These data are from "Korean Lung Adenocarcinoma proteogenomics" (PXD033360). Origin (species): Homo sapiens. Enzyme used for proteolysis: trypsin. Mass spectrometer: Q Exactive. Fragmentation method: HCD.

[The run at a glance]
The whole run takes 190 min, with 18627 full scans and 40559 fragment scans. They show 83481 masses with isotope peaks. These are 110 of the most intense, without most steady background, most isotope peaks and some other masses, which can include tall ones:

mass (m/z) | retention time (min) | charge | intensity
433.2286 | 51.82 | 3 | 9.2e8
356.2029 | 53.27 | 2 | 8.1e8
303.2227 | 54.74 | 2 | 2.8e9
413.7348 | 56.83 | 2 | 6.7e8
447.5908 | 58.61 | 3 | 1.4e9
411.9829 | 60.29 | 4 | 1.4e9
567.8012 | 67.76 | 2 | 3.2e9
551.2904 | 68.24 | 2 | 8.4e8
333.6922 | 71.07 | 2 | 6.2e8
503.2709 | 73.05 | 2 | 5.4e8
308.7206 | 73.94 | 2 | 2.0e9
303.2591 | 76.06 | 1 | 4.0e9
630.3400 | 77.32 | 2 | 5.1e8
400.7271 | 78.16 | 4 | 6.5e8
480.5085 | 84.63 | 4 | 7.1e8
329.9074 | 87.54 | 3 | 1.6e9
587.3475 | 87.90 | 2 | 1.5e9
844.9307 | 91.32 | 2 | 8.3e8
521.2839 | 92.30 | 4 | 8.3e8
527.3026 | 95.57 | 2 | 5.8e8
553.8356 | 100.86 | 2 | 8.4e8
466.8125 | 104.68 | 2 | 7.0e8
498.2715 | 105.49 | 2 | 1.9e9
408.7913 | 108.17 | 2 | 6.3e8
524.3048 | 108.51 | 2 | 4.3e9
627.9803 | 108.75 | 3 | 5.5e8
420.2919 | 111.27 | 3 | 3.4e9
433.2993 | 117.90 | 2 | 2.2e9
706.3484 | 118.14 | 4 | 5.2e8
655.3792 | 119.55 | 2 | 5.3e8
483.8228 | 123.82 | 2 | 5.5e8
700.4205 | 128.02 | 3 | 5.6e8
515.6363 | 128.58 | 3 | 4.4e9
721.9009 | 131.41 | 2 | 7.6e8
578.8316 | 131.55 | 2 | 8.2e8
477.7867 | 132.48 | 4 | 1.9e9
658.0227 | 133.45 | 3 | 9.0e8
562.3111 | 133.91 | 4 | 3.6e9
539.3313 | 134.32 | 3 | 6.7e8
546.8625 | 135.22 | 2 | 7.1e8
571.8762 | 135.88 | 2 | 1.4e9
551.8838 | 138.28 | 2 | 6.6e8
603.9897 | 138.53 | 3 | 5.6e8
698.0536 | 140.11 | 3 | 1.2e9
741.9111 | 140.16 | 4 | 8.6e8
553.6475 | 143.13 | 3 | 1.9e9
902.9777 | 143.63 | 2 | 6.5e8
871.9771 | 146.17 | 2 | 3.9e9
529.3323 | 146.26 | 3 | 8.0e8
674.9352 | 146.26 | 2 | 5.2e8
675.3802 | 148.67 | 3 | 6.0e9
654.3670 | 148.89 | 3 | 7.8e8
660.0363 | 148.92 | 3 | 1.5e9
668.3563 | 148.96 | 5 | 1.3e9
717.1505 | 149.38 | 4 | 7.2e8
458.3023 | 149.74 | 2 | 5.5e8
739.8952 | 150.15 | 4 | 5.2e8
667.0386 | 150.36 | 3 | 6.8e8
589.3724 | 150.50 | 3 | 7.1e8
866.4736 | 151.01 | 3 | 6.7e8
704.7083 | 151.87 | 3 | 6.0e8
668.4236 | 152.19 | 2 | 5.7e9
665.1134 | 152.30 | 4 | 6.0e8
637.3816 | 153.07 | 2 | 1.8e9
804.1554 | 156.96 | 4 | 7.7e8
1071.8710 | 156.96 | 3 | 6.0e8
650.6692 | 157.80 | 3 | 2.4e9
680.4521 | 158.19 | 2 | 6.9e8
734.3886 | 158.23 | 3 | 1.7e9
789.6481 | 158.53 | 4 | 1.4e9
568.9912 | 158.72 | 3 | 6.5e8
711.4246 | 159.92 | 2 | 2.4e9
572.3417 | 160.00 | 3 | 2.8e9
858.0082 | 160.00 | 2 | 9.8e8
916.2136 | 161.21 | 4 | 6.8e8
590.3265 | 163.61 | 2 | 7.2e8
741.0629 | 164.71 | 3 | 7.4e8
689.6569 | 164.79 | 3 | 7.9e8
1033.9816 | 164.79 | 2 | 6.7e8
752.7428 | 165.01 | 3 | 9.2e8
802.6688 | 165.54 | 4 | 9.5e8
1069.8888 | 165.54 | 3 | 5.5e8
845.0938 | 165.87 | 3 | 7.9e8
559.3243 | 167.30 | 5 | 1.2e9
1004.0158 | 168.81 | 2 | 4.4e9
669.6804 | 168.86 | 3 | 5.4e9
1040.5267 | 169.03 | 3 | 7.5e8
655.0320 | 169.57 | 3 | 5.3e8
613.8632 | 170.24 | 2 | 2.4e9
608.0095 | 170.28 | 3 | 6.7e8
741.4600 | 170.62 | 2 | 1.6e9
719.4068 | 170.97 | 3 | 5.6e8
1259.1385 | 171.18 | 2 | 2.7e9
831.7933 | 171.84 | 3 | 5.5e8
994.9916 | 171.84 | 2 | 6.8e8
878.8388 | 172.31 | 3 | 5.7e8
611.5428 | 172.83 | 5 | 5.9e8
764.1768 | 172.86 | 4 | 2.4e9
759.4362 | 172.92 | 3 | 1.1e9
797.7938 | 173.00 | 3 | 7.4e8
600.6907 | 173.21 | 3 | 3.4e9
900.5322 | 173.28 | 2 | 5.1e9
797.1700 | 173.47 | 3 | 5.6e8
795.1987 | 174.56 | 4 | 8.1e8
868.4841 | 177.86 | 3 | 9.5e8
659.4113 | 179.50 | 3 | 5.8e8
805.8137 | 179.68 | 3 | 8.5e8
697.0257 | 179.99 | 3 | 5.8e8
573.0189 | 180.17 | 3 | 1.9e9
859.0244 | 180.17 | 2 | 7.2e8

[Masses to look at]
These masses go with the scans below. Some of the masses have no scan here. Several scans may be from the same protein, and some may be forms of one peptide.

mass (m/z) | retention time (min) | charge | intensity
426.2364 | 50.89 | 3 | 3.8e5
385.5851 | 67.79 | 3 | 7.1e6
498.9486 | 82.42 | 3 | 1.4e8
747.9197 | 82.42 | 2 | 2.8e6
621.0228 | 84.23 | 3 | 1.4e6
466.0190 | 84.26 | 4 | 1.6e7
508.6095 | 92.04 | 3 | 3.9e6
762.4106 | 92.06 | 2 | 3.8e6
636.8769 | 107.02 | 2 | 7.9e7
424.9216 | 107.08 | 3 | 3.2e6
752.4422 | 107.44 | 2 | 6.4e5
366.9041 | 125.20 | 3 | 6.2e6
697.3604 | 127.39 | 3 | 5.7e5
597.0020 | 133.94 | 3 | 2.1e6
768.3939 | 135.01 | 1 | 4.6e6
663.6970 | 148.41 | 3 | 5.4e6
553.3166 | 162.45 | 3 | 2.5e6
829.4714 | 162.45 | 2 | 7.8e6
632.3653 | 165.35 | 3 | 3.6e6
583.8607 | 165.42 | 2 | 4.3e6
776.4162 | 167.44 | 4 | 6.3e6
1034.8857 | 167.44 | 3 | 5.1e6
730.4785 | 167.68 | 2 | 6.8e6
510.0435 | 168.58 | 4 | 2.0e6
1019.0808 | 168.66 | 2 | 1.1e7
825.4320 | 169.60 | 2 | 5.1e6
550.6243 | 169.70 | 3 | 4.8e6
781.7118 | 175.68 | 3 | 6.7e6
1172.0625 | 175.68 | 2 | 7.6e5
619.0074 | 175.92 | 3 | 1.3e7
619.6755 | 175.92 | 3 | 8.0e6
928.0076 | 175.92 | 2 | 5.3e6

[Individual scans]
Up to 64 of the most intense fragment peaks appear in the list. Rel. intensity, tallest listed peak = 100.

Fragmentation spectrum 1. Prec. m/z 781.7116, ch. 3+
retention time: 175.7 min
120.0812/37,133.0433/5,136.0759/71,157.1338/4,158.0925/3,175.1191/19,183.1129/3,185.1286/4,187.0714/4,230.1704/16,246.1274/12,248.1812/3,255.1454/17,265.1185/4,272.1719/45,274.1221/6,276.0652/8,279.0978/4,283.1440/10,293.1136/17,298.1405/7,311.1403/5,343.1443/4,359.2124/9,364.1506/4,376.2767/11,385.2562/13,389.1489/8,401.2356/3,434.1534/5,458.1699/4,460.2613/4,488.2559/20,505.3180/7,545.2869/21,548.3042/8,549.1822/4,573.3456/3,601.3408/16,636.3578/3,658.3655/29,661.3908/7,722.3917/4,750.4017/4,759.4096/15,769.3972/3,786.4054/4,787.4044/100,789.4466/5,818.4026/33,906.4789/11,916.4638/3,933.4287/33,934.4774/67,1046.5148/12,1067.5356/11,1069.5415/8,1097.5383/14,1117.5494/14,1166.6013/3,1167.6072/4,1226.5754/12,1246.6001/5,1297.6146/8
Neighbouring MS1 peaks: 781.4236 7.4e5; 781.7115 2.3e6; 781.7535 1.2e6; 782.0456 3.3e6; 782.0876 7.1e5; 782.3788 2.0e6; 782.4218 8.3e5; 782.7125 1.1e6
Assignment: [+229.1629]-EQ[+0.9840]LGEFYEALDC[+57.0215]LC[+57.0215]IPR
How sure: almost certain, 99%
Close rivals: none in contention
Source protein: Alpha-1-acid glycoprotein 2 (ORM2, P19652)
Peak annotations:
175.12 y1
272.17 y2
385.26 y3
545.29 y4
818.40 y6
933.43 y7
1046.51 y8
1117.55 y9
1246.60 y10
359.21 b1
488.26 b2
601.34 b3
658.37 b4
787.40 b5
934.48 b6
1097.54 b7
1226.58 b8
1297.61 b9
158.09 y1-NH3
255.15 y2-NH3
769.40 b5-H2O
916.46 b6-H2O
460.26 a2
573.35 a3
759.41 a5
906.48 a6
1069.54 a7
157.13 AL-CO internal
185.13 AL internal
187.07 GE internal
246.13 C[+57.0215]L-CO internal
265.12 YE-CO internal
274.12 C[+57.0215]L internal
276.07 DC[+57.0215] internal
283.14 FY-CO internal
293.11 YE internal
311.14 FY internal
364.15 YEA internal
389.15 LDC[+57.0215] internal
434.15 C[+57.0215]LC[+57.0215] internal
549.18 DC[+57.0215]LC[+57.0215] internal
120.08 F immonium
133.04 C(cam) immonium
136.08 Y immonium
230.17 whole tag

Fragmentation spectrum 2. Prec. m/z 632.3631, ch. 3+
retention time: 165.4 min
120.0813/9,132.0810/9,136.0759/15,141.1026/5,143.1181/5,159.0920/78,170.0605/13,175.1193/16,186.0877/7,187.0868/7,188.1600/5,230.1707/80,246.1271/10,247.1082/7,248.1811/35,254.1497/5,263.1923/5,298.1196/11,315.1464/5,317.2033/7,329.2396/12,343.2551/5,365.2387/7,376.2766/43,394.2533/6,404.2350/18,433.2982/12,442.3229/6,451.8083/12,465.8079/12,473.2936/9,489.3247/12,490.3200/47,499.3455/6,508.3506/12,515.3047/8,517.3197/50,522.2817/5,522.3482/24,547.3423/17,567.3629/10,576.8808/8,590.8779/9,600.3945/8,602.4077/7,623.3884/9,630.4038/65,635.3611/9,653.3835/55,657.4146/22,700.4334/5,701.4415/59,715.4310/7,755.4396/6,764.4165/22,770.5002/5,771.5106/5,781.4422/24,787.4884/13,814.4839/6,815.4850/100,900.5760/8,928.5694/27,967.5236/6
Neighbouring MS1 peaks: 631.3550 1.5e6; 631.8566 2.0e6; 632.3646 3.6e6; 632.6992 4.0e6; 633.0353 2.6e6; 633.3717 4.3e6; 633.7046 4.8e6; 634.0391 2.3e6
Assignment: [+229.1629]-SSLLANLWQYNK[+229.1629]
How sure: almost certain, 99%
Close rivals: none in contention
Source protein: Plakophilin-3 (PKP3, Q9Y446)
Peak annotations:
376.28 y1
490.32 y2
653.38 y3
781.44 y4
967.52 y5
317.20 b1
404.24 b2
517.32 b3
630.40 b4
701.44 b5
815.49 b6
928.57 b7
473.29 y2-NH3
764.42 y4-NH3
489.32 a3
602.41 a4
787.49 a6
900.58 a7
186.09 AN internal
315.15 WQ internal
136.08 Y immonium
159.09 W immonium
230.17 whole tag

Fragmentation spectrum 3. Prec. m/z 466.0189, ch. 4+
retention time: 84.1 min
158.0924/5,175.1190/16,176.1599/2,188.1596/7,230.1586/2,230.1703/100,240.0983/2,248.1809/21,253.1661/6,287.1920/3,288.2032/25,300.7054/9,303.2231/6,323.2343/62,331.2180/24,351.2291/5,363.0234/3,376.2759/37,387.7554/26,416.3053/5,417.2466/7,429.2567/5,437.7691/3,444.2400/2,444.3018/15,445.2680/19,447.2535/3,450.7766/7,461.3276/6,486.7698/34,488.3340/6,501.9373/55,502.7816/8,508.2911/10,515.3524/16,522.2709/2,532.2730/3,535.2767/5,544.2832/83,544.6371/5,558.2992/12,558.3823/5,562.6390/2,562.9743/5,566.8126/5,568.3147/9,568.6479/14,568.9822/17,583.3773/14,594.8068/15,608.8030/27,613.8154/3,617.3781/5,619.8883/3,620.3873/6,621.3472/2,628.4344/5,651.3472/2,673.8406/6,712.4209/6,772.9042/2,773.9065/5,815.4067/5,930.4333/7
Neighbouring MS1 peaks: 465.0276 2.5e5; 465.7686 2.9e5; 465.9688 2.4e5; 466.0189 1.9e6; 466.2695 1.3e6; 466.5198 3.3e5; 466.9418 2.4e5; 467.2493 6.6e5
Assignment: [+229.1629]-TLREQDDELRK[+229.1629]
How sure: almost certain, 99%
Close rivals: none in contention
Source protein: Plakophilin-3 (PKP3, Q9Y446)
Peak annotations:
376.28 y1
323.23 y3^2+
387.76 y4^2+
445.27 y5^2+
502.78 y6^2+
566.81 y7^2+
331.22 b1
444.30 b2
300.71 b3^2+
429.26 b5^2+
486.77 b6^2+
544.28 b7^2+
608.80 b8^2+
515.35 y2-NH3
628.43 y3-NH3
558.30 y7-NH3^2+
583.38 b3-NH3
712.42 b4-NH3
535.28 b7-H2O^2+
303.22 a1
416.31 a2
230.17 whole tag

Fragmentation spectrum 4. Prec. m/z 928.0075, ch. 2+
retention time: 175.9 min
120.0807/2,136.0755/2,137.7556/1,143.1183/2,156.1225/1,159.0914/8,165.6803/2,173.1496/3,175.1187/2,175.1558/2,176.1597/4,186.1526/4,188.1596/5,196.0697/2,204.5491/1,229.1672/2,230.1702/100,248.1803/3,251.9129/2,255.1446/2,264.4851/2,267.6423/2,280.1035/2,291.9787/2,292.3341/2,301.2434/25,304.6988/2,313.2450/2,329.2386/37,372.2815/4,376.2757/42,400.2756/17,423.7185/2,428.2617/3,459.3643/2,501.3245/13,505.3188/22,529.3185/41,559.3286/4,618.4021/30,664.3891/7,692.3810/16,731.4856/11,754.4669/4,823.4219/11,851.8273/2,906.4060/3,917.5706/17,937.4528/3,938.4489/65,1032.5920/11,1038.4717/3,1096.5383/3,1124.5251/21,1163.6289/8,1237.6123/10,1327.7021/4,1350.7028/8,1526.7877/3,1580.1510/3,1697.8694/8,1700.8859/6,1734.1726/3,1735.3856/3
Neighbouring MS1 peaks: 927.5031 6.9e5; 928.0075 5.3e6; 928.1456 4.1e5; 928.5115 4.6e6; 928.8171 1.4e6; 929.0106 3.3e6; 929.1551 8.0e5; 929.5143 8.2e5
Assignment: [+229.1629]-VAEYMDWILEK[+229.1629]
How sure: almost certain, 99%
Close rivals: none in contention
Source protein: Plasma kallikrein (KLKB1, P03952)
Peak annotations:
376.28 y1
505.32 y2
618.40 y3
731.49 y4
917.57 y5
1032.59 y6
1163.63 y7
1526.79 y10
329.24 b1
400.28 b2
529.32 b3
692.38 b4
823.42 b5
938.45 b6
1124.53 b7
1237.61 b8
1350.70 b9
301.24 a1
372.28 a2
501.32 a3
664.39 a4
1096.54 a7
136.08 Y immonium
159.09 W immonium
230.17 whole tag

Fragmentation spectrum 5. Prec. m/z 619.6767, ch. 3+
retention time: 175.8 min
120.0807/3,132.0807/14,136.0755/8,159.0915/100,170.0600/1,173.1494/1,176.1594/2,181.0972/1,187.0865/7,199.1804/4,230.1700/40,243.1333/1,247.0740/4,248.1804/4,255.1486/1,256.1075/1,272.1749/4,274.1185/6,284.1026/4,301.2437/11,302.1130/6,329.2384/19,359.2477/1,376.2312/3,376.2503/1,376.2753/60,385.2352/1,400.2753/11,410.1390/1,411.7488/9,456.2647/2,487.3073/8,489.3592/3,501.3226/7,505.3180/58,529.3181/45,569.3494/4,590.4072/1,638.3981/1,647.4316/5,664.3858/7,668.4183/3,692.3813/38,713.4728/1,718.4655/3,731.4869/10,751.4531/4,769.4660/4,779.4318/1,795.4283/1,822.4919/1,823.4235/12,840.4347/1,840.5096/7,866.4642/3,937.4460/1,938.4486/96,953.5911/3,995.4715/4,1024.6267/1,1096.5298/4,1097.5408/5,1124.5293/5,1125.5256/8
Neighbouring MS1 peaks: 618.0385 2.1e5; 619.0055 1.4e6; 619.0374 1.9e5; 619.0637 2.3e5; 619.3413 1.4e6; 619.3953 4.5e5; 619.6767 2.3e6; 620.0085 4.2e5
Assignment: [+229.1629]-VAEYMDWILEK[+229.1629] selected as M+2
How sure: almost certain, 99%
Close rivals: none in contention
Source protein: Plasma kallikrein (KLKB1, P03952)
Peak annotations:
376.28 y1
505.32 y2
731.49 y4
329.24 b1
400.28 b2
529.32 b3
692.38 b4
823.42 b5
938.45 b6
1124.53 b7
359.25 y1-NH3
487.31 y2-H2O
713.47 y4-H2O
301.24 a1
501.32 a3
664.39 a4
795.43 a5
1096.53 a7
243.13 LE internal
247.07 MD internal
274.12 DW-CO internal
302.11 DW internal
410.14 YMD internal
136.08 Y immonium
159.09 W immonium
230.17 whole tag
1097.54 a7 13C
1125.53 b7 13C

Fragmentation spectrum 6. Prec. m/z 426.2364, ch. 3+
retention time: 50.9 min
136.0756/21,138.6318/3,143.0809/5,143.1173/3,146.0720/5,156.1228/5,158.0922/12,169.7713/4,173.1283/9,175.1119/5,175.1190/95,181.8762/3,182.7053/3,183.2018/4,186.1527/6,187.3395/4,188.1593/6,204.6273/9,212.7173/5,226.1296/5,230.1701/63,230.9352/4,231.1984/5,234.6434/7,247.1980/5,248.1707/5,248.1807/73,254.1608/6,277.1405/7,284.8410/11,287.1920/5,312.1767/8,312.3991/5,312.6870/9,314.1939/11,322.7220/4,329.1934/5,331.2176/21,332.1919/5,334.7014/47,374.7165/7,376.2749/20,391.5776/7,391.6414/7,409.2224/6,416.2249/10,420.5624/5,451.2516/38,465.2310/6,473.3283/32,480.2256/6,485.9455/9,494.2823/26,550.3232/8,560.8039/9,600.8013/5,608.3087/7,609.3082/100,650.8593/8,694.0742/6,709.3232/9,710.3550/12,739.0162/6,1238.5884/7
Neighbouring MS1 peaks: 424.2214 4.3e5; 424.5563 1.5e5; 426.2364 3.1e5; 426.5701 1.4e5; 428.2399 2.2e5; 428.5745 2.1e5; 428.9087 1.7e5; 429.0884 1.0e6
Assignment: [+229.1629]-TYDTVHRR
How sure: highly likely, 85%
Close rivals: none of these, less likely, 15%
Source protein: Calcium-dependent secretion activator 2 (CADPS2, Q86UW7)
Peak annotations:
175.12 y1
234.64 y3^2+
334.70 y5^2+
331.22 b1
494.28 b2
609.31 b3
710.36 b4
158.09 y1-NH3
314.19 y2-NH3
451.25 y3-NH3
226.13 y3-NH3^2+
550.32 y4-NH3
465.23 y7-NH3^2+
420.56 parent-NH3^3+
136.08 Y immonium
230.17 whole tag

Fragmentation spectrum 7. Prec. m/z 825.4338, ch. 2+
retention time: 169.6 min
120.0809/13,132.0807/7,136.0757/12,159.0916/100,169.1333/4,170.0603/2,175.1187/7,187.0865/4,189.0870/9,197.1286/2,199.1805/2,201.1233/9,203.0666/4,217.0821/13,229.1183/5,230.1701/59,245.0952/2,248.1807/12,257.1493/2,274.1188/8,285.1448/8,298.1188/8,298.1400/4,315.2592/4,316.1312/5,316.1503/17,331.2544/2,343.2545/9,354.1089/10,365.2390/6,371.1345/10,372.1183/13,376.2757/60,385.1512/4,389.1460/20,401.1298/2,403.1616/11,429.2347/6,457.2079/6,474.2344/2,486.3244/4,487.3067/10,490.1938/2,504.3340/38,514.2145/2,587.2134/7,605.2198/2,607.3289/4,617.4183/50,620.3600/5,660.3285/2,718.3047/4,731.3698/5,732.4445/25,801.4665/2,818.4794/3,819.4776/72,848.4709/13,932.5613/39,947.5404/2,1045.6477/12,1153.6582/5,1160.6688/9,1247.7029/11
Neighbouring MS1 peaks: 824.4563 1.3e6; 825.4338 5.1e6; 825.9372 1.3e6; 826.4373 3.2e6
Assignment: SEWSDLLSDLQK[+229.1629]
How sure: almost certain, 99%
Close rivals: none in contention
Source protein: ATP-dependent 6-phosphofructokinase, muscle type (PFKM, P08237)
Peak annotations:
376.28 y1
504.33 y2
617.42 y3
732.44 y4
819.48 y5
932.56 y6
1045.65 y7
1160.67 y8
1247.70 y9
217.08 b2
403.16 b3
490.19 b4
605.22 b5
718.30 b6
486.32 y2-H2O
487.31 y2-NH3
801.47 y5-H2O
385.15 b3-H2O
587.21 b5-H2O
189.09 a2
201.12 LS internal
203.07 SD internal
229.12 DL internal
274.12 WS internal
298.12 EW-H2O internal
298.14 SDL-H2O internal
316.13 EW internal
316.15 SDL internal
371.13 WSD-H2O internal
389.15 WSD internal
429.23 SDLL internal
159.09 W immonium
230.17 whole tag

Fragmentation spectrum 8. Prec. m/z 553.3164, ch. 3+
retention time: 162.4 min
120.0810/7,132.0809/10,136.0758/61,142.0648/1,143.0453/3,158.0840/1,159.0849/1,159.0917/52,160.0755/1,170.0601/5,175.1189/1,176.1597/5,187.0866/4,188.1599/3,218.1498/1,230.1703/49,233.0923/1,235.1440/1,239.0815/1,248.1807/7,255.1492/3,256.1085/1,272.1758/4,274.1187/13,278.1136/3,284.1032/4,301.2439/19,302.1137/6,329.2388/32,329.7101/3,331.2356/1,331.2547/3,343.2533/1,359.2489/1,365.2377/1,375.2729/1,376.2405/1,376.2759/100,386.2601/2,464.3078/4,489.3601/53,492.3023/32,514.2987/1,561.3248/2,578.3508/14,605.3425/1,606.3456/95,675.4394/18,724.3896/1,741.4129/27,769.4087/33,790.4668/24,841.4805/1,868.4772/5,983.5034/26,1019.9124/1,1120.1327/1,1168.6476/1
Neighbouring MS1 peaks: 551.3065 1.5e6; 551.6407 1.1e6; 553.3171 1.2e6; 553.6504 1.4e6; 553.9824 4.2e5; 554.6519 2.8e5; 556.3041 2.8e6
Assignment: [+229.1629]-VYNYVDWIK[+229.1629]
How sure: almost certain, 99%
Close rivals: none in contention
Source protein: Trypsin-2 (PRSS2, P07478) (or a close relative)
Peak annotations:
376.28 y1
489.36 y2
675.44 y3
790.47 y4
329.24 b1
492.30 b2
606.35 b3
769.41 b4
868.48 b5
983.50 b6
359.25 y1-NH3
329.71 y3-NH3^2+
301.24 a1
464.31 a2
578.35 a3
741.41 a4
274.12 DW-CO internal
278.11 YN internal
302.11 DW internal
136.08 Y immonium
159.09 W immonium
230.17 whole tag

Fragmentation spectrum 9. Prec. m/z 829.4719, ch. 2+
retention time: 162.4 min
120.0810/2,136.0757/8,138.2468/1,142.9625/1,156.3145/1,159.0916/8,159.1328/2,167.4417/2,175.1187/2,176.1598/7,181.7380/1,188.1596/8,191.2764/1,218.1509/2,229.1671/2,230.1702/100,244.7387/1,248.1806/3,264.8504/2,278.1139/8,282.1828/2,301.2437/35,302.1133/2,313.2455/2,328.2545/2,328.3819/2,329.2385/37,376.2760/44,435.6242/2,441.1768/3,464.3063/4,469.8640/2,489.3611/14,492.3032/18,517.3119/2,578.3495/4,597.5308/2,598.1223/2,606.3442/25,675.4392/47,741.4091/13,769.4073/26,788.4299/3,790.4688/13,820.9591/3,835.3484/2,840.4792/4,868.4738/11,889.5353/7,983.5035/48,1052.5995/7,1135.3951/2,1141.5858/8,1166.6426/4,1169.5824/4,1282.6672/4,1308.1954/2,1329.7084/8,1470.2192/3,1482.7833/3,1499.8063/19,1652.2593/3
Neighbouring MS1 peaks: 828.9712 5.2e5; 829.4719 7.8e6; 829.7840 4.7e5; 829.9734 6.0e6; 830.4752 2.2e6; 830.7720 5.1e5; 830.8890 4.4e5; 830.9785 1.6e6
Same neutral mass as scan 8, at another charge and at about the same time. Shared peaks include that scan's b3, b4, b5, b6, y1, y2, y3 and y4.
Assignment: [+229.1629]-VYNYVDWIK[+229.1629]
How sure: almost certain, 99%
Close rivals: none in contention
Source protein: Trypsin-2 (PRSS2, P07478) (or a close relative)
Peak annotations:
376.28 y1
489.36 y2
675.44 y3
790.47 y4
889.54 y5
1052.60 y6
1166.64 y7
1329.71 y8
329.24 b1
492.30 b2
606.34 b3
769.41 b4
868.47 b5
983.50 b6
1169.58 b7
1282.67 b8
301.24 a1
464.31 a2
578.35 a3
741.41 a4
840.48 a5
1141.59 a7
820.96 parent-NH3^2+
278.11 YN internal
302.11 DW internal
441.18 YNY internal
136.08 Y immonium
159.09 W immonium
230.17 whole tag

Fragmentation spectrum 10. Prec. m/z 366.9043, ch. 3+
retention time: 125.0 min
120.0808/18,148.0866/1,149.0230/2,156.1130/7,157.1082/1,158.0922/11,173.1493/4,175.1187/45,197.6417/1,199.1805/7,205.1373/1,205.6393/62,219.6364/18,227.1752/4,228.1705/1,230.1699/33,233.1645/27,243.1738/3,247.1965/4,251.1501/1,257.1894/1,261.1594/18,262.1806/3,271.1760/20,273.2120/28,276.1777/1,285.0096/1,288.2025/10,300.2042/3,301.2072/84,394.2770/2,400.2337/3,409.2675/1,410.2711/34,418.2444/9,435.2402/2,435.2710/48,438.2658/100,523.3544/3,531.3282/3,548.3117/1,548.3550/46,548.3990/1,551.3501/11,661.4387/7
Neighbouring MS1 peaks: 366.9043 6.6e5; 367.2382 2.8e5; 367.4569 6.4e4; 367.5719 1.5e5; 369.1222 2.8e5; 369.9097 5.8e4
Assignment: [+229.1629]-AHLLFLR
How sure: almost certain, 99%
Close rivals: none in contention
Source protein: Alpha-1-acid glycoprotein 2 (ORM2, P19652)
Peak annotations:
175.12 y1
288.20 y2
435.27 y3
548.36 y4
661.44 y5
301.21 b1
438.27 b2
219.64 b2^2+
551.35 b3
276.18 b3^2+
157.11 y1-H2O
158.09 y1-NH3
271.18 y2-NH3
418.24 y3-NH3
531.33 y4-NH3
273.21 a1
410.27 a2
523.35 a3
199.18 LL-CO internal
227.18 LL internal
233.16 LF-CO internal
251.15 HL internal
261.16 LF internal
120.08 F immonium
230.17 whole tag

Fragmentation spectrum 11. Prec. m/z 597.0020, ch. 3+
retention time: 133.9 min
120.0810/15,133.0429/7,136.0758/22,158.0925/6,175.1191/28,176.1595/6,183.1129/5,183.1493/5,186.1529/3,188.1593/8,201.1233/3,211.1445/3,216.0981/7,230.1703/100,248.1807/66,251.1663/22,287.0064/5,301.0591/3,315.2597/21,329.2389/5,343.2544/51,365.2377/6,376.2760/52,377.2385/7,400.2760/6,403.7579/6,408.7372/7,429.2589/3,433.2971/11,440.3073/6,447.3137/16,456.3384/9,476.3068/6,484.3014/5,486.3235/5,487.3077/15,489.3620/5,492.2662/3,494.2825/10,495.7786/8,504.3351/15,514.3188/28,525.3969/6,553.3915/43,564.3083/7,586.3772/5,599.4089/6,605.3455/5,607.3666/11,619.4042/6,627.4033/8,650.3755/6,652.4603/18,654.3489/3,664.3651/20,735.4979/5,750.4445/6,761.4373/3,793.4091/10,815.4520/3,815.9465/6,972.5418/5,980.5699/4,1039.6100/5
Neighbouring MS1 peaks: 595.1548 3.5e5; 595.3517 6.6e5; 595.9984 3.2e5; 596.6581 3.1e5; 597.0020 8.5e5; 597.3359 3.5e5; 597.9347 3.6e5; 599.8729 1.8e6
Assignment: [+229.1629]-IPLVTNEEC[+57.0215]QK[+229.1629]
How sure: almost certain, 99%
Close rivals: none in contention
Source protein: Plasma kallikrein (KLKB1, P03952) (or a close relative)
Peak annotations:
376.28 y1
504.34 y2
664.37 y3
793.41 y4
343.25 b1
440.31 b2
553.39 b3
652.46 b4
486.32 y2-H2O
487.31 y2-NH3
735.50 b5-H2O
315.26 a1
525.40 a3
654.35 PLVTNE internal
133.04 C(cam) immonium
230.17 whole tag

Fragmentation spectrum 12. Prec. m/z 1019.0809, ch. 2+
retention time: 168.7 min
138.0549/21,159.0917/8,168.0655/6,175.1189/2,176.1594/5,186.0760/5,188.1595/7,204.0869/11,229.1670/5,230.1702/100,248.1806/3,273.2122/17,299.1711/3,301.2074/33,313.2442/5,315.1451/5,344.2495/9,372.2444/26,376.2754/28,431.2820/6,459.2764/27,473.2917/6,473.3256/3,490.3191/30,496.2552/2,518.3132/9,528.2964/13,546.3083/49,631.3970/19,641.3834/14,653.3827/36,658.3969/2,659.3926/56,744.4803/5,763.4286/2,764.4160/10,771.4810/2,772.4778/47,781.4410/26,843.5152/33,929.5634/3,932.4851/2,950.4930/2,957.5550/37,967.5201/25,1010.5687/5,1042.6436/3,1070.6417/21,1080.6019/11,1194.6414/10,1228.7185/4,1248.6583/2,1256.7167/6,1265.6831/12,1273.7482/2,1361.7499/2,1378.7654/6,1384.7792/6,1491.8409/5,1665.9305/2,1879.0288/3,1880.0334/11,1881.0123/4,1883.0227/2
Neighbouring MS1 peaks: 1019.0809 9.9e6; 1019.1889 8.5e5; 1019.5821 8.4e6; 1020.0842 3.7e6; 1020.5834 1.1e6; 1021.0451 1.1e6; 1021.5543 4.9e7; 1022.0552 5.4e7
Against scan 2, the neutral mass is about 142.08 Da heavier. Recurring here: scan 2's y1, y2, y3, y4 and y5. Moved by the same mass: scan 2's b1 to 459.28 (b3 here), b2 to 546.31 (b4 here), b3 to 659.39 (b5 here), b4 to 772.48 (b6 here), b5 to 843.52 (b7 here).
Assignment: [+229.1629]-AASSLLANLWQYNK[+229.1629]
How sure: almost certain, 99%
Close rivals: none in contention
Source protein: Plakophilin-3 (PKP3, Q9Y446)
Peak annotations:
376.28 y1
490.32 y2
653.38 y3
781.44 y4
967.52 y5
1080.60 y6
1194.64 y7
1265.68 y8
1378.77 y9
1491.84 y10
1665.93 y12
301.21 b1
372.24 b2
459.28 b3
546.31 b4
659.39 b5
772.48 b6
843.52 b7
957.56 b8
1070.64 b9
1256.72 b10
1384.78 b11
473.29 y2-NH3
763.43 y4-H2O
764.42 y4-NH3
950.49 y5-NH3
1248.66 y8-NH3
1361.75 y9-NH3
528.30 b4-H2O
641.38 b5-H2O
273.21 a1
344.25 a2
431.28 a3
518.31 a4
631.40 a5
744.48 a6
929.56 a8
1042.64 a9
1228.72 a10
1010.57 parent-NH3^2+
299.17 LAN internal
315.15 WQ internal
159.09 W immonium
230.17 whole tag

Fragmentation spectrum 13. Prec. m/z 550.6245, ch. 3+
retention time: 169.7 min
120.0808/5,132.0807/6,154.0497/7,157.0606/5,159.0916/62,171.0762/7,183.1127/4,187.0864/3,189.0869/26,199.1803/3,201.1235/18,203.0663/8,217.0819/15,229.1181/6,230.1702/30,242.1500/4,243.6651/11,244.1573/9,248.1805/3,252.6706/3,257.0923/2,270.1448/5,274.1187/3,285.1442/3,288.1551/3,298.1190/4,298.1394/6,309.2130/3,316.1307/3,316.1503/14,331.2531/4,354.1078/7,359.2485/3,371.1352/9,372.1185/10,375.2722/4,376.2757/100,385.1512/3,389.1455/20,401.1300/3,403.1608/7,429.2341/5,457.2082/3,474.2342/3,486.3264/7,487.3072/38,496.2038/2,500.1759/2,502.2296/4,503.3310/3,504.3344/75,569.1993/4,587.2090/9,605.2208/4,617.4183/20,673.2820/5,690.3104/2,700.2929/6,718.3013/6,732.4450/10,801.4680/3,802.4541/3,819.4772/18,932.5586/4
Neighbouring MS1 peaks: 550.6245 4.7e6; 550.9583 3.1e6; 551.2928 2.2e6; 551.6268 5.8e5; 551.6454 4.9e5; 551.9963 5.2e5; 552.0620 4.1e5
Same neutral mass as scan 7, at another charge and at about the same time. Recurring here: that scan's b5, b6, y1, y2, y3, y4, y5 and y6.
Assignment: SEWSDLLSDLQK[+229.1629]
How sure: almost certain, 99%
Close rivals: none in contention
Source protein: ATP-dependent 6-phosphofructokinase, muscle type (PFKM, P08237)
Peak annotations:
376.28 y1
504.33 y2
252.67 y2^2+
617.42 y3
309.21 y3^2+
732.45 y4
819.48 y5
932.56 y6
217.08 b2
403.16 b3
605.22 b5
718.30 b6
359.25 y1-NH3
486.33 y2-H2O
487.31 y2-NH3
244.16 y2-NH3^2+
801.47 y5-H2O
802.45 y5-NH3
385.15 b3-H2O
587.21 b5-H2O
700.29 b6-H2O
189.09 a2
690.31 a6
183.11 LS-H2O internal
201.12 LS internal
203.07 SD internal
229.12 DL internal
242.15 LQ internal
274.12 WS internal
298.12 EW-H2O internal
298.14 SDL-H2O internal
316.13 EW internal
316.15 SDL internal
371.14 WSD-H2O internal
389.15 WSD internal
429.23 SDLL internal
502.23 WSDL internal
159.09 W immonium
230.17 whole tag

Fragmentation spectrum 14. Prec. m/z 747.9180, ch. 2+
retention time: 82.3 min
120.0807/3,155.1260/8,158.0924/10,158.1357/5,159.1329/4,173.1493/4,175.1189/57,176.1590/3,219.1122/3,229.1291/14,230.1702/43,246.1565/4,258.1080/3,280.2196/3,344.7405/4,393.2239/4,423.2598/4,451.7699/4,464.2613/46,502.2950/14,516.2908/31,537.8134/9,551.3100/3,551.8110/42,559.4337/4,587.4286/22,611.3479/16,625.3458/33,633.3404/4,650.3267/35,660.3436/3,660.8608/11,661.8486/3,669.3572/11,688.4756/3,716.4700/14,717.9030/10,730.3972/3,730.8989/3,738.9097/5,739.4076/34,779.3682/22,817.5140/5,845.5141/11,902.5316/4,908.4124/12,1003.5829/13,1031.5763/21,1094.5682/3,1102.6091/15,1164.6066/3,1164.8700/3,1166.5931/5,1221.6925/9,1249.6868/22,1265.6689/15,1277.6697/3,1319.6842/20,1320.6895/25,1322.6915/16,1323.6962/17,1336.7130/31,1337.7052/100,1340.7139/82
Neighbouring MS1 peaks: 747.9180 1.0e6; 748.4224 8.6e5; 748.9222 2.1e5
Assignment: [+229.1629]-K[+229.1629]EEGEAFAR
How sure: almost certain, 99%
Close rivals: none in contention
Source protein: Ras-related protein Rab-2A (RAB2A, P61019)
Peak annotations:
175.12 y1
246.16 y2
393.22 y3
464.26 y4
650.33 y6
779.37 y7
908.41 y8
587.43 b1
716.47 b2
845.51 b3
902.53 b4
451.77 b4^2+
1031.58 b5
516.29 b5^2+
1102.61 b6
551.81 b6^2+
1249.69 b7
625.35 b7^2+
660.86 b8^2+
158.09 y1-NH3
229.13 y2-NH3
559.43 a1
688.48 a2
817.51 a3
1003.58 a5
1221.69 a7
738.91 parent-H2O^2+
739.41 parent-NH3^2+
219.11 AF internal
258.11 GEA internal
120.08 F immonium
230.17 whole tag

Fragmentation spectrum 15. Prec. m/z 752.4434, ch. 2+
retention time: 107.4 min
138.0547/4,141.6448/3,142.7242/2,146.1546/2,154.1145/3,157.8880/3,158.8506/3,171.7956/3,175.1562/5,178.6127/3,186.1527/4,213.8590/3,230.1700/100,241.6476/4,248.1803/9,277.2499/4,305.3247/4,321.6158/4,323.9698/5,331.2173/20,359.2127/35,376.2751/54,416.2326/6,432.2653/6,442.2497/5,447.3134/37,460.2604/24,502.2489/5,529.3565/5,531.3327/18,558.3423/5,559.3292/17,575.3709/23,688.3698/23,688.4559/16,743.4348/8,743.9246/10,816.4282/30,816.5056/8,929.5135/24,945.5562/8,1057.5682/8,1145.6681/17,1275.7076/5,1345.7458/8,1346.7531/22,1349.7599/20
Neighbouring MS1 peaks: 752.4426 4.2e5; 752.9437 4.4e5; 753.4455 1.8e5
Assignment: [+229.1629]-ETVEQLQAK[+229.1629]
How sure: almost certain, 99%
Close rivals: none in contention
Source protein: Protein FAM76B (FAM76B, Q5HYJ3)
Peak annotations:
376.28 y1
447.31 y2
575.37 y3
688.46 y4
816.51 y5
945.56 y6
1145.67 y8
359.21 b1
460.26 b2
559.33 b3
688.37 b4
816.43 b5
929.51 b6
1057.57 b7
558.34 y3-NH3
442.25 b2-H2O
331.22 a1
432.27 a2
531.33 a3
743.43 parent-H2O^2+
743.92 parent-NH3^2+
230.17 whole tag

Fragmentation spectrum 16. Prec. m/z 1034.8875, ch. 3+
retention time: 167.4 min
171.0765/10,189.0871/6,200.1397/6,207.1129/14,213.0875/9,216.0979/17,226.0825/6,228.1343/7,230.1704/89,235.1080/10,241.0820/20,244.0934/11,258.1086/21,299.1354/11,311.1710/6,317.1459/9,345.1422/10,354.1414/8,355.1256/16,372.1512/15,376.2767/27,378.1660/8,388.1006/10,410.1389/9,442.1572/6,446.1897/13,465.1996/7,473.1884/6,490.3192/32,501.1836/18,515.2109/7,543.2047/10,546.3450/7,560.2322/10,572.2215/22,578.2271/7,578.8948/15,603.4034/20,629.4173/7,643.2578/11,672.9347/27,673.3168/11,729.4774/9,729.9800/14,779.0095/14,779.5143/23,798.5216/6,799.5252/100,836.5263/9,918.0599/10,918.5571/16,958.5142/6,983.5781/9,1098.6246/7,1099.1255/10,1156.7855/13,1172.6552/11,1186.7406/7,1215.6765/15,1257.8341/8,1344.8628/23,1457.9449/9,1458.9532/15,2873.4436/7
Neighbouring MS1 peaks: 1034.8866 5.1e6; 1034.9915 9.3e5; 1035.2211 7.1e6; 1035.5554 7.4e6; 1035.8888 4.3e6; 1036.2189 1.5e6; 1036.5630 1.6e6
Assignment: TSQENISFETMYDVLSTK[+229.1629]PVLNK[+229.1629]
How sure: almost certain, 99%
Close rivals: none in contention
Source protein: Acid ceramidase (ASAH1, Q13510)
Peak annotations:
376.28 y1
490.32 y2
603.40 y3
799.53 y5
1156.79 y6
578.89 y6^2+
1257.83 y7
629.42 y7^2+
1344.86 y8
672.93 y8^2+
1457.94 y9
729.48 y9^2+
779.01 y10^2+
836.53 y11^2+
918.06 y12^2+
983.58 y13^2+
1098.62 y15^2+
1215.68 y17^2+
189.09 b2
317.15 b3
446.19 b4
560.23 b5
673.32 b6
171.08 b2-H2O
299.14 b3-H2O
543.20 b5-NH3
200.14 NI-CO internal
207.11 SF-CO internal
216.10 SQ internal
226.08 EN-H2O internal
228.13 NI internal
235.11 SF internal
244.09 EN internal
258.11 QE internal
345.14 SQE internal
354.14 QEN-H2O internal
372.15 QEN internal
378.17 FET internal
410.14 MYD internal
465.20 SFET internal
546.35 STK[+229.1629] internal
230.17 whole tag
729.98 y9^2+ 13C
779.51 y10^2+ 13C
918.56 y12^2+ 13C
1099.13 y15^2+ 13C
1458.95 y9 13C

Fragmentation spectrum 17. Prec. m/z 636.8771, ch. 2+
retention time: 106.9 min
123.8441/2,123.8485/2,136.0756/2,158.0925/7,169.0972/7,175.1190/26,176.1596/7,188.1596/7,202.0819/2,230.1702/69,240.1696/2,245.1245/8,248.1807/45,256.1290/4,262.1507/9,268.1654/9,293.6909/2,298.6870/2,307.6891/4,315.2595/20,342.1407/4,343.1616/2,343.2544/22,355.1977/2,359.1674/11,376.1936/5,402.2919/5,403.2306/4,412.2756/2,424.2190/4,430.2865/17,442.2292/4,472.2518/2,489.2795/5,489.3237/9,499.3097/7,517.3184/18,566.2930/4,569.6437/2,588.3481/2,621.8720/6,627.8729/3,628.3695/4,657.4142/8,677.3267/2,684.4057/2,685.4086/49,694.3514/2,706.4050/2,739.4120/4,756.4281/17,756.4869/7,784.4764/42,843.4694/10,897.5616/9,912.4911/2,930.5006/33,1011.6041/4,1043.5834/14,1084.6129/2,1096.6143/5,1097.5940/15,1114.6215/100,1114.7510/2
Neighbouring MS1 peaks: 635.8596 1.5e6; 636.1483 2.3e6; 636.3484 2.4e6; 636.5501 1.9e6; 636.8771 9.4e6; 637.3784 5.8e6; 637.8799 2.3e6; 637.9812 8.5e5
Assignment: [+229.1629]-LSSPAVINSR
How sure: almost certain, 99%
Close rivals: none in contention
Source protein: Trypsin-2 (PRSS2, P07478)
Peak annotations:
175.12 y1
262.15 y2
376.19 y3
489.28 y4
588.35 y5
843.47 y8
930.50 y9
343.25 b1
430.29 b2
517.32 b3
685.41 b5
784.48 b6
897.56 b7
1011.60 b8
158.09 y1-NH3
245.12 y2-NH3
359.17 y3-NH3
472.25 y4-NH3
739.41 y7-NH3
912.49 y9-H2O
412.28 b2-H2O
499.31 b3-H2O
315.26 a1
402.29 a2
489.32 a3
657.41 a5
756.49 a6
627.87 parent-H2O^2+
628.37 parent-NH3^2+
169.10 PA internal
202.08 NS internal
256.13 SPA internal
268.17 PAV internal
343.16 SSPA internal
355.20 SPAV internal
230.17 whole tag

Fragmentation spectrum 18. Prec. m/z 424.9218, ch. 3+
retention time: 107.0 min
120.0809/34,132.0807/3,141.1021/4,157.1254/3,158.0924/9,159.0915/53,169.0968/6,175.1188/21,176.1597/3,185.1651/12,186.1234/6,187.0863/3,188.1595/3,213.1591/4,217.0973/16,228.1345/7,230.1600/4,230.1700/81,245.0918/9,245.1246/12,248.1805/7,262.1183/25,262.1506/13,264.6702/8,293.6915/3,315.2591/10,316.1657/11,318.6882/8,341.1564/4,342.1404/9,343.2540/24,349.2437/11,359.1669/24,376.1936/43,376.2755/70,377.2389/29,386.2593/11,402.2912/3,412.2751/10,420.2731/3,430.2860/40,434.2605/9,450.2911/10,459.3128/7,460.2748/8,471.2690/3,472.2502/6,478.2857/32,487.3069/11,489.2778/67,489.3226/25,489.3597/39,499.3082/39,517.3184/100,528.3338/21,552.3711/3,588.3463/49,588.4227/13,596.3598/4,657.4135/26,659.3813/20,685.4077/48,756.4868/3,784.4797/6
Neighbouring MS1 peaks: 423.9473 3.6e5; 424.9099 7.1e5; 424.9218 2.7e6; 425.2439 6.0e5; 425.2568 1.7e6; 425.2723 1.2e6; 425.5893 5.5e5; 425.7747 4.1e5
The same neutral mass as scan 17, in a different charge state and at about the same time. The peaks in common include scan 17's b3, b5, b6, y1, y2, y3, y4 and y5.
Assignment: [+229.1629]-LSSPAVINSR
How sure: almost certain, 99%
Close rivals: none in contention
Source protein: Trypsin-2 (PRSS2, P07478)
Peak annotations:
175.12 y1
262.15 y2
376.19 y3
489.28 y4
588.35 y5
659.38 y6
343.25 b1
430.29 b2
517.32 b3
685.41 b5
784.48 b6
158.09 y1-NH3
245.12 y2-NH3
359.17 y3-NH3
471.27 y4-H2O
472.25 y4-NH3
412.28 b2-H2O
499.31 b3-H2O
596.36 b4-H2O
315.26 a1
402.29 a2
489.32 a3
657.41 a5
141.10 PA-CO internal
169.10 PA internal
185.17 VI-CO internal
213.16 VI internal
228.13 IN internal
230.17 whole tag

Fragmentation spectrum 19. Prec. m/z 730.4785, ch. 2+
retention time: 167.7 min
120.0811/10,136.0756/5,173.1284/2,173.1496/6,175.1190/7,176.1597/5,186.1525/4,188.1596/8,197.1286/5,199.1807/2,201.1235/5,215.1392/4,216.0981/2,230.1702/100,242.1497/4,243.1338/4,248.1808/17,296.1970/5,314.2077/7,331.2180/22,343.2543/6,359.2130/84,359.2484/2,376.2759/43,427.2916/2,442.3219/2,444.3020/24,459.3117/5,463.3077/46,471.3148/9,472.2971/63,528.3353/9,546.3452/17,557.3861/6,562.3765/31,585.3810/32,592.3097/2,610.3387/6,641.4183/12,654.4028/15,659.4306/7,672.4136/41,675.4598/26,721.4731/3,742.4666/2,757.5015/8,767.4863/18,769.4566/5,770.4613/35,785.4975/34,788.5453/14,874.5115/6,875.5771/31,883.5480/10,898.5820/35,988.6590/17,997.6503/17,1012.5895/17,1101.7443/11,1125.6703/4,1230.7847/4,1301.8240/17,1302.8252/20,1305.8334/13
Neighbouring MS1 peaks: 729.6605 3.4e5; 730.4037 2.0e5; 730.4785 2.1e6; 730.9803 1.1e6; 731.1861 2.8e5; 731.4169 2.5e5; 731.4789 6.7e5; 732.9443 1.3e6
Assignment: [+229.1629]-EIISLLVSK[+229.1629]
How sure: almost certain, 99%
Close rivals: none in contention
Source protein: Calcium-dependent secretion activator 2 (CADPS2, Q86UW7)
Peak annotations:
376.28 y1
463.31 y2
562.38 y3
675.46 y4
788.55 y5
875.58 y6
988.66 y7
1101.74 y8
359.21 b1
472.30 b2
585.38 b3
672.41 b4
785.50 b5
898.58 b6
997.65 b7
359.25 y1-NH3
654.40 b4-H2O
767.49 b5-H2O
331.22 a1
444.30 a2
557.39 a3
757.50 a5
721.47 parent-H2O^2+
173.13 IS-CO internal
201.12 IS internal
296.20 IIS-H2O internal
314.21 IIS internal
427.29 IISL internal
230.17 whole tag

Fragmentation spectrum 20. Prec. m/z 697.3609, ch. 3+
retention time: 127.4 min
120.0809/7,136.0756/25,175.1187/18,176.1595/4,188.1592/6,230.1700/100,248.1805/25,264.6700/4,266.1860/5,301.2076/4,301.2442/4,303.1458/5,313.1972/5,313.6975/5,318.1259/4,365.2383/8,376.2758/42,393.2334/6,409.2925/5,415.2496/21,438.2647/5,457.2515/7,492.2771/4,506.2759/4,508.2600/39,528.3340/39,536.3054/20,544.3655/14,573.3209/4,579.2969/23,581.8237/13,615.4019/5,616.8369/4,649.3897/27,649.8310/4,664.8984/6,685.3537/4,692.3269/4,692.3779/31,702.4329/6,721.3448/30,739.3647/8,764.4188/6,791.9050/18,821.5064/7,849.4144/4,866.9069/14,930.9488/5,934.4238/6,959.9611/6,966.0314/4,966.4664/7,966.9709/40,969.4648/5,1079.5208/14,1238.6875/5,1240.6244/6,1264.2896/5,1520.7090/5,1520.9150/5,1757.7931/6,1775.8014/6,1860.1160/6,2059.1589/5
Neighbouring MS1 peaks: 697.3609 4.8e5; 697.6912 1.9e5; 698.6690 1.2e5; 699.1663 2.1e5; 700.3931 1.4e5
Assignment: [+229.1629]-YDAIYRGEEDLC[+57.0215]K[+229.1629]
How sure: almost certain, 99%
Close rivals: none in contention
Source protein: Calcium-dependent secretion activator 2 (CADPS2, Q86UW7)
Peak annotations:
376.28 y1
536.31 y2
649.39 y3
764.42 y4
1079.52 y7
791.91 y11^2+
849.41 y12^2+
393.23 b1
508.26 b2
579.30 b3
692.38 b4
506.28 b6^2+
721.34 b10^2+
365.24 a1
136.08 Y immonium
230.17 whole tag

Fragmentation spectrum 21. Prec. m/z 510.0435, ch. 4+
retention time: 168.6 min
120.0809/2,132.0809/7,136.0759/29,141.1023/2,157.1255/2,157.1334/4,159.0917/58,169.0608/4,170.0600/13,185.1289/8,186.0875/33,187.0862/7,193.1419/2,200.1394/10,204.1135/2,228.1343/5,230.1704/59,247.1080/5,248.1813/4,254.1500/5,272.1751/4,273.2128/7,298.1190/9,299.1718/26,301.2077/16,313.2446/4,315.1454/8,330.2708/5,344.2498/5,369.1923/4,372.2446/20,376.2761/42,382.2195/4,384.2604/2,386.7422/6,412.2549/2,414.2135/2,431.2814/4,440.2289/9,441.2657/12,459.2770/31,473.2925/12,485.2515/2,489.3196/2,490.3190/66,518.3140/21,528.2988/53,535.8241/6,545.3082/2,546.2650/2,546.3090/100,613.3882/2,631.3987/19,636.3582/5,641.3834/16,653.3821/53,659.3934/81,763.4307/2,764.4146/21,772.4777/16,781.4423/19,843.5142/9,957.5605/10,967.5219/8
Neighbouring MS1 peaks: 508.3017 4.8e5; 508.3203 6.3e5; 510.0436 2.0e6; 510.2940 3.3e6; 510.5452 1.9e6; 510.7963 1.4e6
The same neutral mass as scan 12, in a different charge state and at about the same time. The peaks in common include that scan's b6, b7, b8, y1, y2, y3, y4 and y5.
Assignment: [+229.1629]-AASSLLANLWQYNK[+229.1629]
How sure: almost certain, 99%
Close rivals: none in contention
Source protein: Plakophilin-3 (PKP3, Q9Y446)
Peak annotations:
376.28 y1
490.32 y2
653.38 y3
781.44 y4
967.52 y5
301.21 b1
372.24 b2
459.28 b3
546.31 b4
659.39 b5
772.48 b6
843.51 b7
957.56 b8
473.29 y2-NH3
636.36 y3-NH3
763.43 y4-H2O
764.41 y4-NH3
441.27 b3-H2O
528.30 b4-H2O
641.38 b5-H2O
273.21 a1
344.25 a2
431.28 a3
518.31 a4
631.40 a5
157.13 LA-CO internal
185.13 LA internal
186.09 AN internal
200.14 NL-CO internal
228.13 NL internal
299.17 LAN internal
315.15 WQ internal
412.25 LLAN internal
414.21 NLW internal
485.25 ANLW internal
136.08 Y immonium
159.09 W immonium
230.17 whole tag

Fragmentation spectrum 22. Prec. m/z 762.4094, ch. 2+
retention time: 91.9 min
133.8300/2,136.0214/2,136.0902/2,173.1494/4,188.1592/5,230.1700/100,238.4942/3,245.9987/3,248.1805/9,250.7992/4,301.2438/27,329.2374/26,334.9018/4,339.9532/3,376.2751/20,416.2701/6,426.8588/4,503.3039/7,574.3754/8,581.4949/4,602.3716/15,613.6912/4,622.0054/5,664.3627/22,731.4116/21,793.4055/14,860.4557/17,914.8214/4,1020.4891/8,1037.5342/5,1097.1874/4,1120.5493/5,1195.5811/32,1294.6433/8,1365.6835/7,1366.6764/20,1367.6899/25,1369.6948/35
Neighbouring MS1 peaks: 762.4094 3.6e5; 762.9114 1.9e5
Assignment: [+229.1629]-VSSVEEC[+57.0215]QK[+229.1629]
How sure: almost certain, 99%
Close rivals: none in contention
Source protein: Plasma kallikrein (KLKB1, P03952)
Peak annotations:
376.28 y1
664.36 y3
793.41 y4
1195.58 y8
329.24 b1
416.27 b2
503.30 b3
602.37 b4
731.41 b5
860.46 b6
1020.49 b7
301.24 a1
574.38 a4
230.17 whole tag

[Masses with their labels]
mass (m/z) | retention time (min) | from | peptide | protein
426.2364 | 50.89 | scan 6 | [+229.1629]-TYDTVHRR | CADPS2
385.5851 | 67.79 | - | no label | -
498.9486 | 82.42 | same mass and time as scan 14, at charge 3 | [+229.1629]-K[+229.1629]EEGEAFAR | RAB2A
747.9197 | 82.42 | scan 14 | [+229.1629]-K[+229.1629]EEGEAFAR | RAB2A
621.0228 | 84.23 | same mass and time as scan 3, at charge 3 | [+229.1629]-TLREQDDELRK[+229.1629] | PKP3
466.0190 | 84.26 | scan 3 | [+229.1629]-TLREQDDELRK[+229.1629] | PKP3
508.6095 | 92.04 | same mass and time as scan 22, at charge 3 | [+229.1629]-VSSVEEC[+57.0215]QK[+229.1629] | KLKB1
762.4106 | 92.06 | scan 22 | [+229.1629]-VSSVEEC[+57.0215]QK[+229.1629] | KLKB1
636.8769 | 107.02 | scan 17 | [+229.1629]-LSSPAVINSR | PRSS2
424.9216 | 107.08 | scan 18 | [+229.1629]-LSSPAVINSR | PRSS2
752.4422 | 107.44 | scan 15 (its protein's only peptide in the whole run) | [+229.1629]-ETVEQLQAK[+229.1629] | FAM76B (rests on one peptide)
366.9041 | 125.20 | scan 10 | [+229.1629]-AHLLFLR | ORM2
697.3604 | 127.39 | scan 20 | [+229.1629]-YDAIYRGEEDLC[+57.0215]K[+229.1629] | CADPS2
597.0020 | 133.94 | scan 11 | [+229.1629]-IPLVTNEEC[+57.0215]QK[+229.1629] | KLKB1 (or a close relative)
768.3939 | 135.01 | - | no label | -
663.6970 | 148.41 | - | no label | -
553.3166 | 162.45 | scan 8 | [+229.1629]-VYNYVDWIK[+229.1629] | PRSS2 (or a close relative)
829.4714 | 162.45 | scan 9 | [+229.1629]-VYNYVDWIK[+229.1629] | PRSS2 (or a close relative)
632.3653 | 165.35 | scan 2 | [+229.1629]-SSLLANLWQYNK[+229.1629] | PKP3
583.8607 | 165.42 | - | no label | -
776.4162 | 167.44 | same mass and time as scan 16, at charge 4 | TSQENISFETMYDVLSTK[+229.1629]PVLNK[+229.1629] | ASAH1
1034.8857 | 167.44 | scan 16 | TSQENISFETMYDVLSTK[+229.1629]PVLNK[+229.1629] | ASAH1
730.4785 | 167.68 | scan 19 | [+229.1629]-EIISLLVSK[+229.1629] | CADPS2
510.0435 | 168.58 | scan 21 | [+229.1629]-AASSLLANLWQYNK[+229.1629] | PKP3
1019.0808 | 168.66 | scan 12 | [+229.1629]-AASSLLANLWQYNK[+229.1629] | PKP3
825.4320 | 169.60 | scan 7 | SEWSDLLSDLQK[+229.1629] | PFKM
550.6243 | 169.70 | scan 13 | SEWSDLLSDLQK[+229.1629] | PFKM
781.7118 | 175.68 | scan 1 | [+229.1629]-EQ[+0.9840]LGEFYEALDC[+57.0215]LC[+57.0215]IPR | ORM2
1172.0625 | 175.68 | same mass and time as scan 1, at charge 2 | [+229.1629]-EQ[+0.9840]LGEFYEALDC[+57.0215]LC[+57.0215]IPR | ORM2
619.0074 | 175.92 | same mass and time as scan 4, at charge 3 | [+229.1629]-VAEYMDWILEK[+229.1629] | KLKB1
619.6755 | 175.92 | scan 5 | [+229.1629]-VAEYMDWILEK[+229.1629] selected as M+2 | KLKB1
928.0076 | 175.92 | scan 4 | [+229.1629]-VAEYMDWILEK[+229.1629] | KLKB1

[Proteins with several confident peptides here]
- Scans 1 and 10: 2 peptides of Alpha-1-acid glycoprotein 2 (ORM2, P19652). These scans cover residues 117-123 and 154-170 of its 201 residues.
- Scans 2, 3, 12 and 21: 3 peptides of Plakophilin-3 (PKP3, Q9Y446). These scans cover residues 411-421 and 766-779 of its 797 residues.
- Scans 4, 5, 11 and 22: 3 peptides of Plasma kallikrein (KLKB1, P03952). These scans cover residues 131-139, 540-550 and 614-624 of its 638 residues. 1 of the peptides could also come from a close relative.
- Scans 6, 19 and 20: 3 peptides of Calcium-dependent secretion activator 2 (CADPS2, Q86UW7). These scans cover residues 207-219, 1121-1129 and 1259-1266 of its 1296 residues.
- Scans 8, 9, 17 and 18: 2 peptides of Trypsin-2 (PRSS2, P07478). These scans cover residues 113-122 and 232-240 of its 247 residues. 1 of the peptides could also come from a close relative.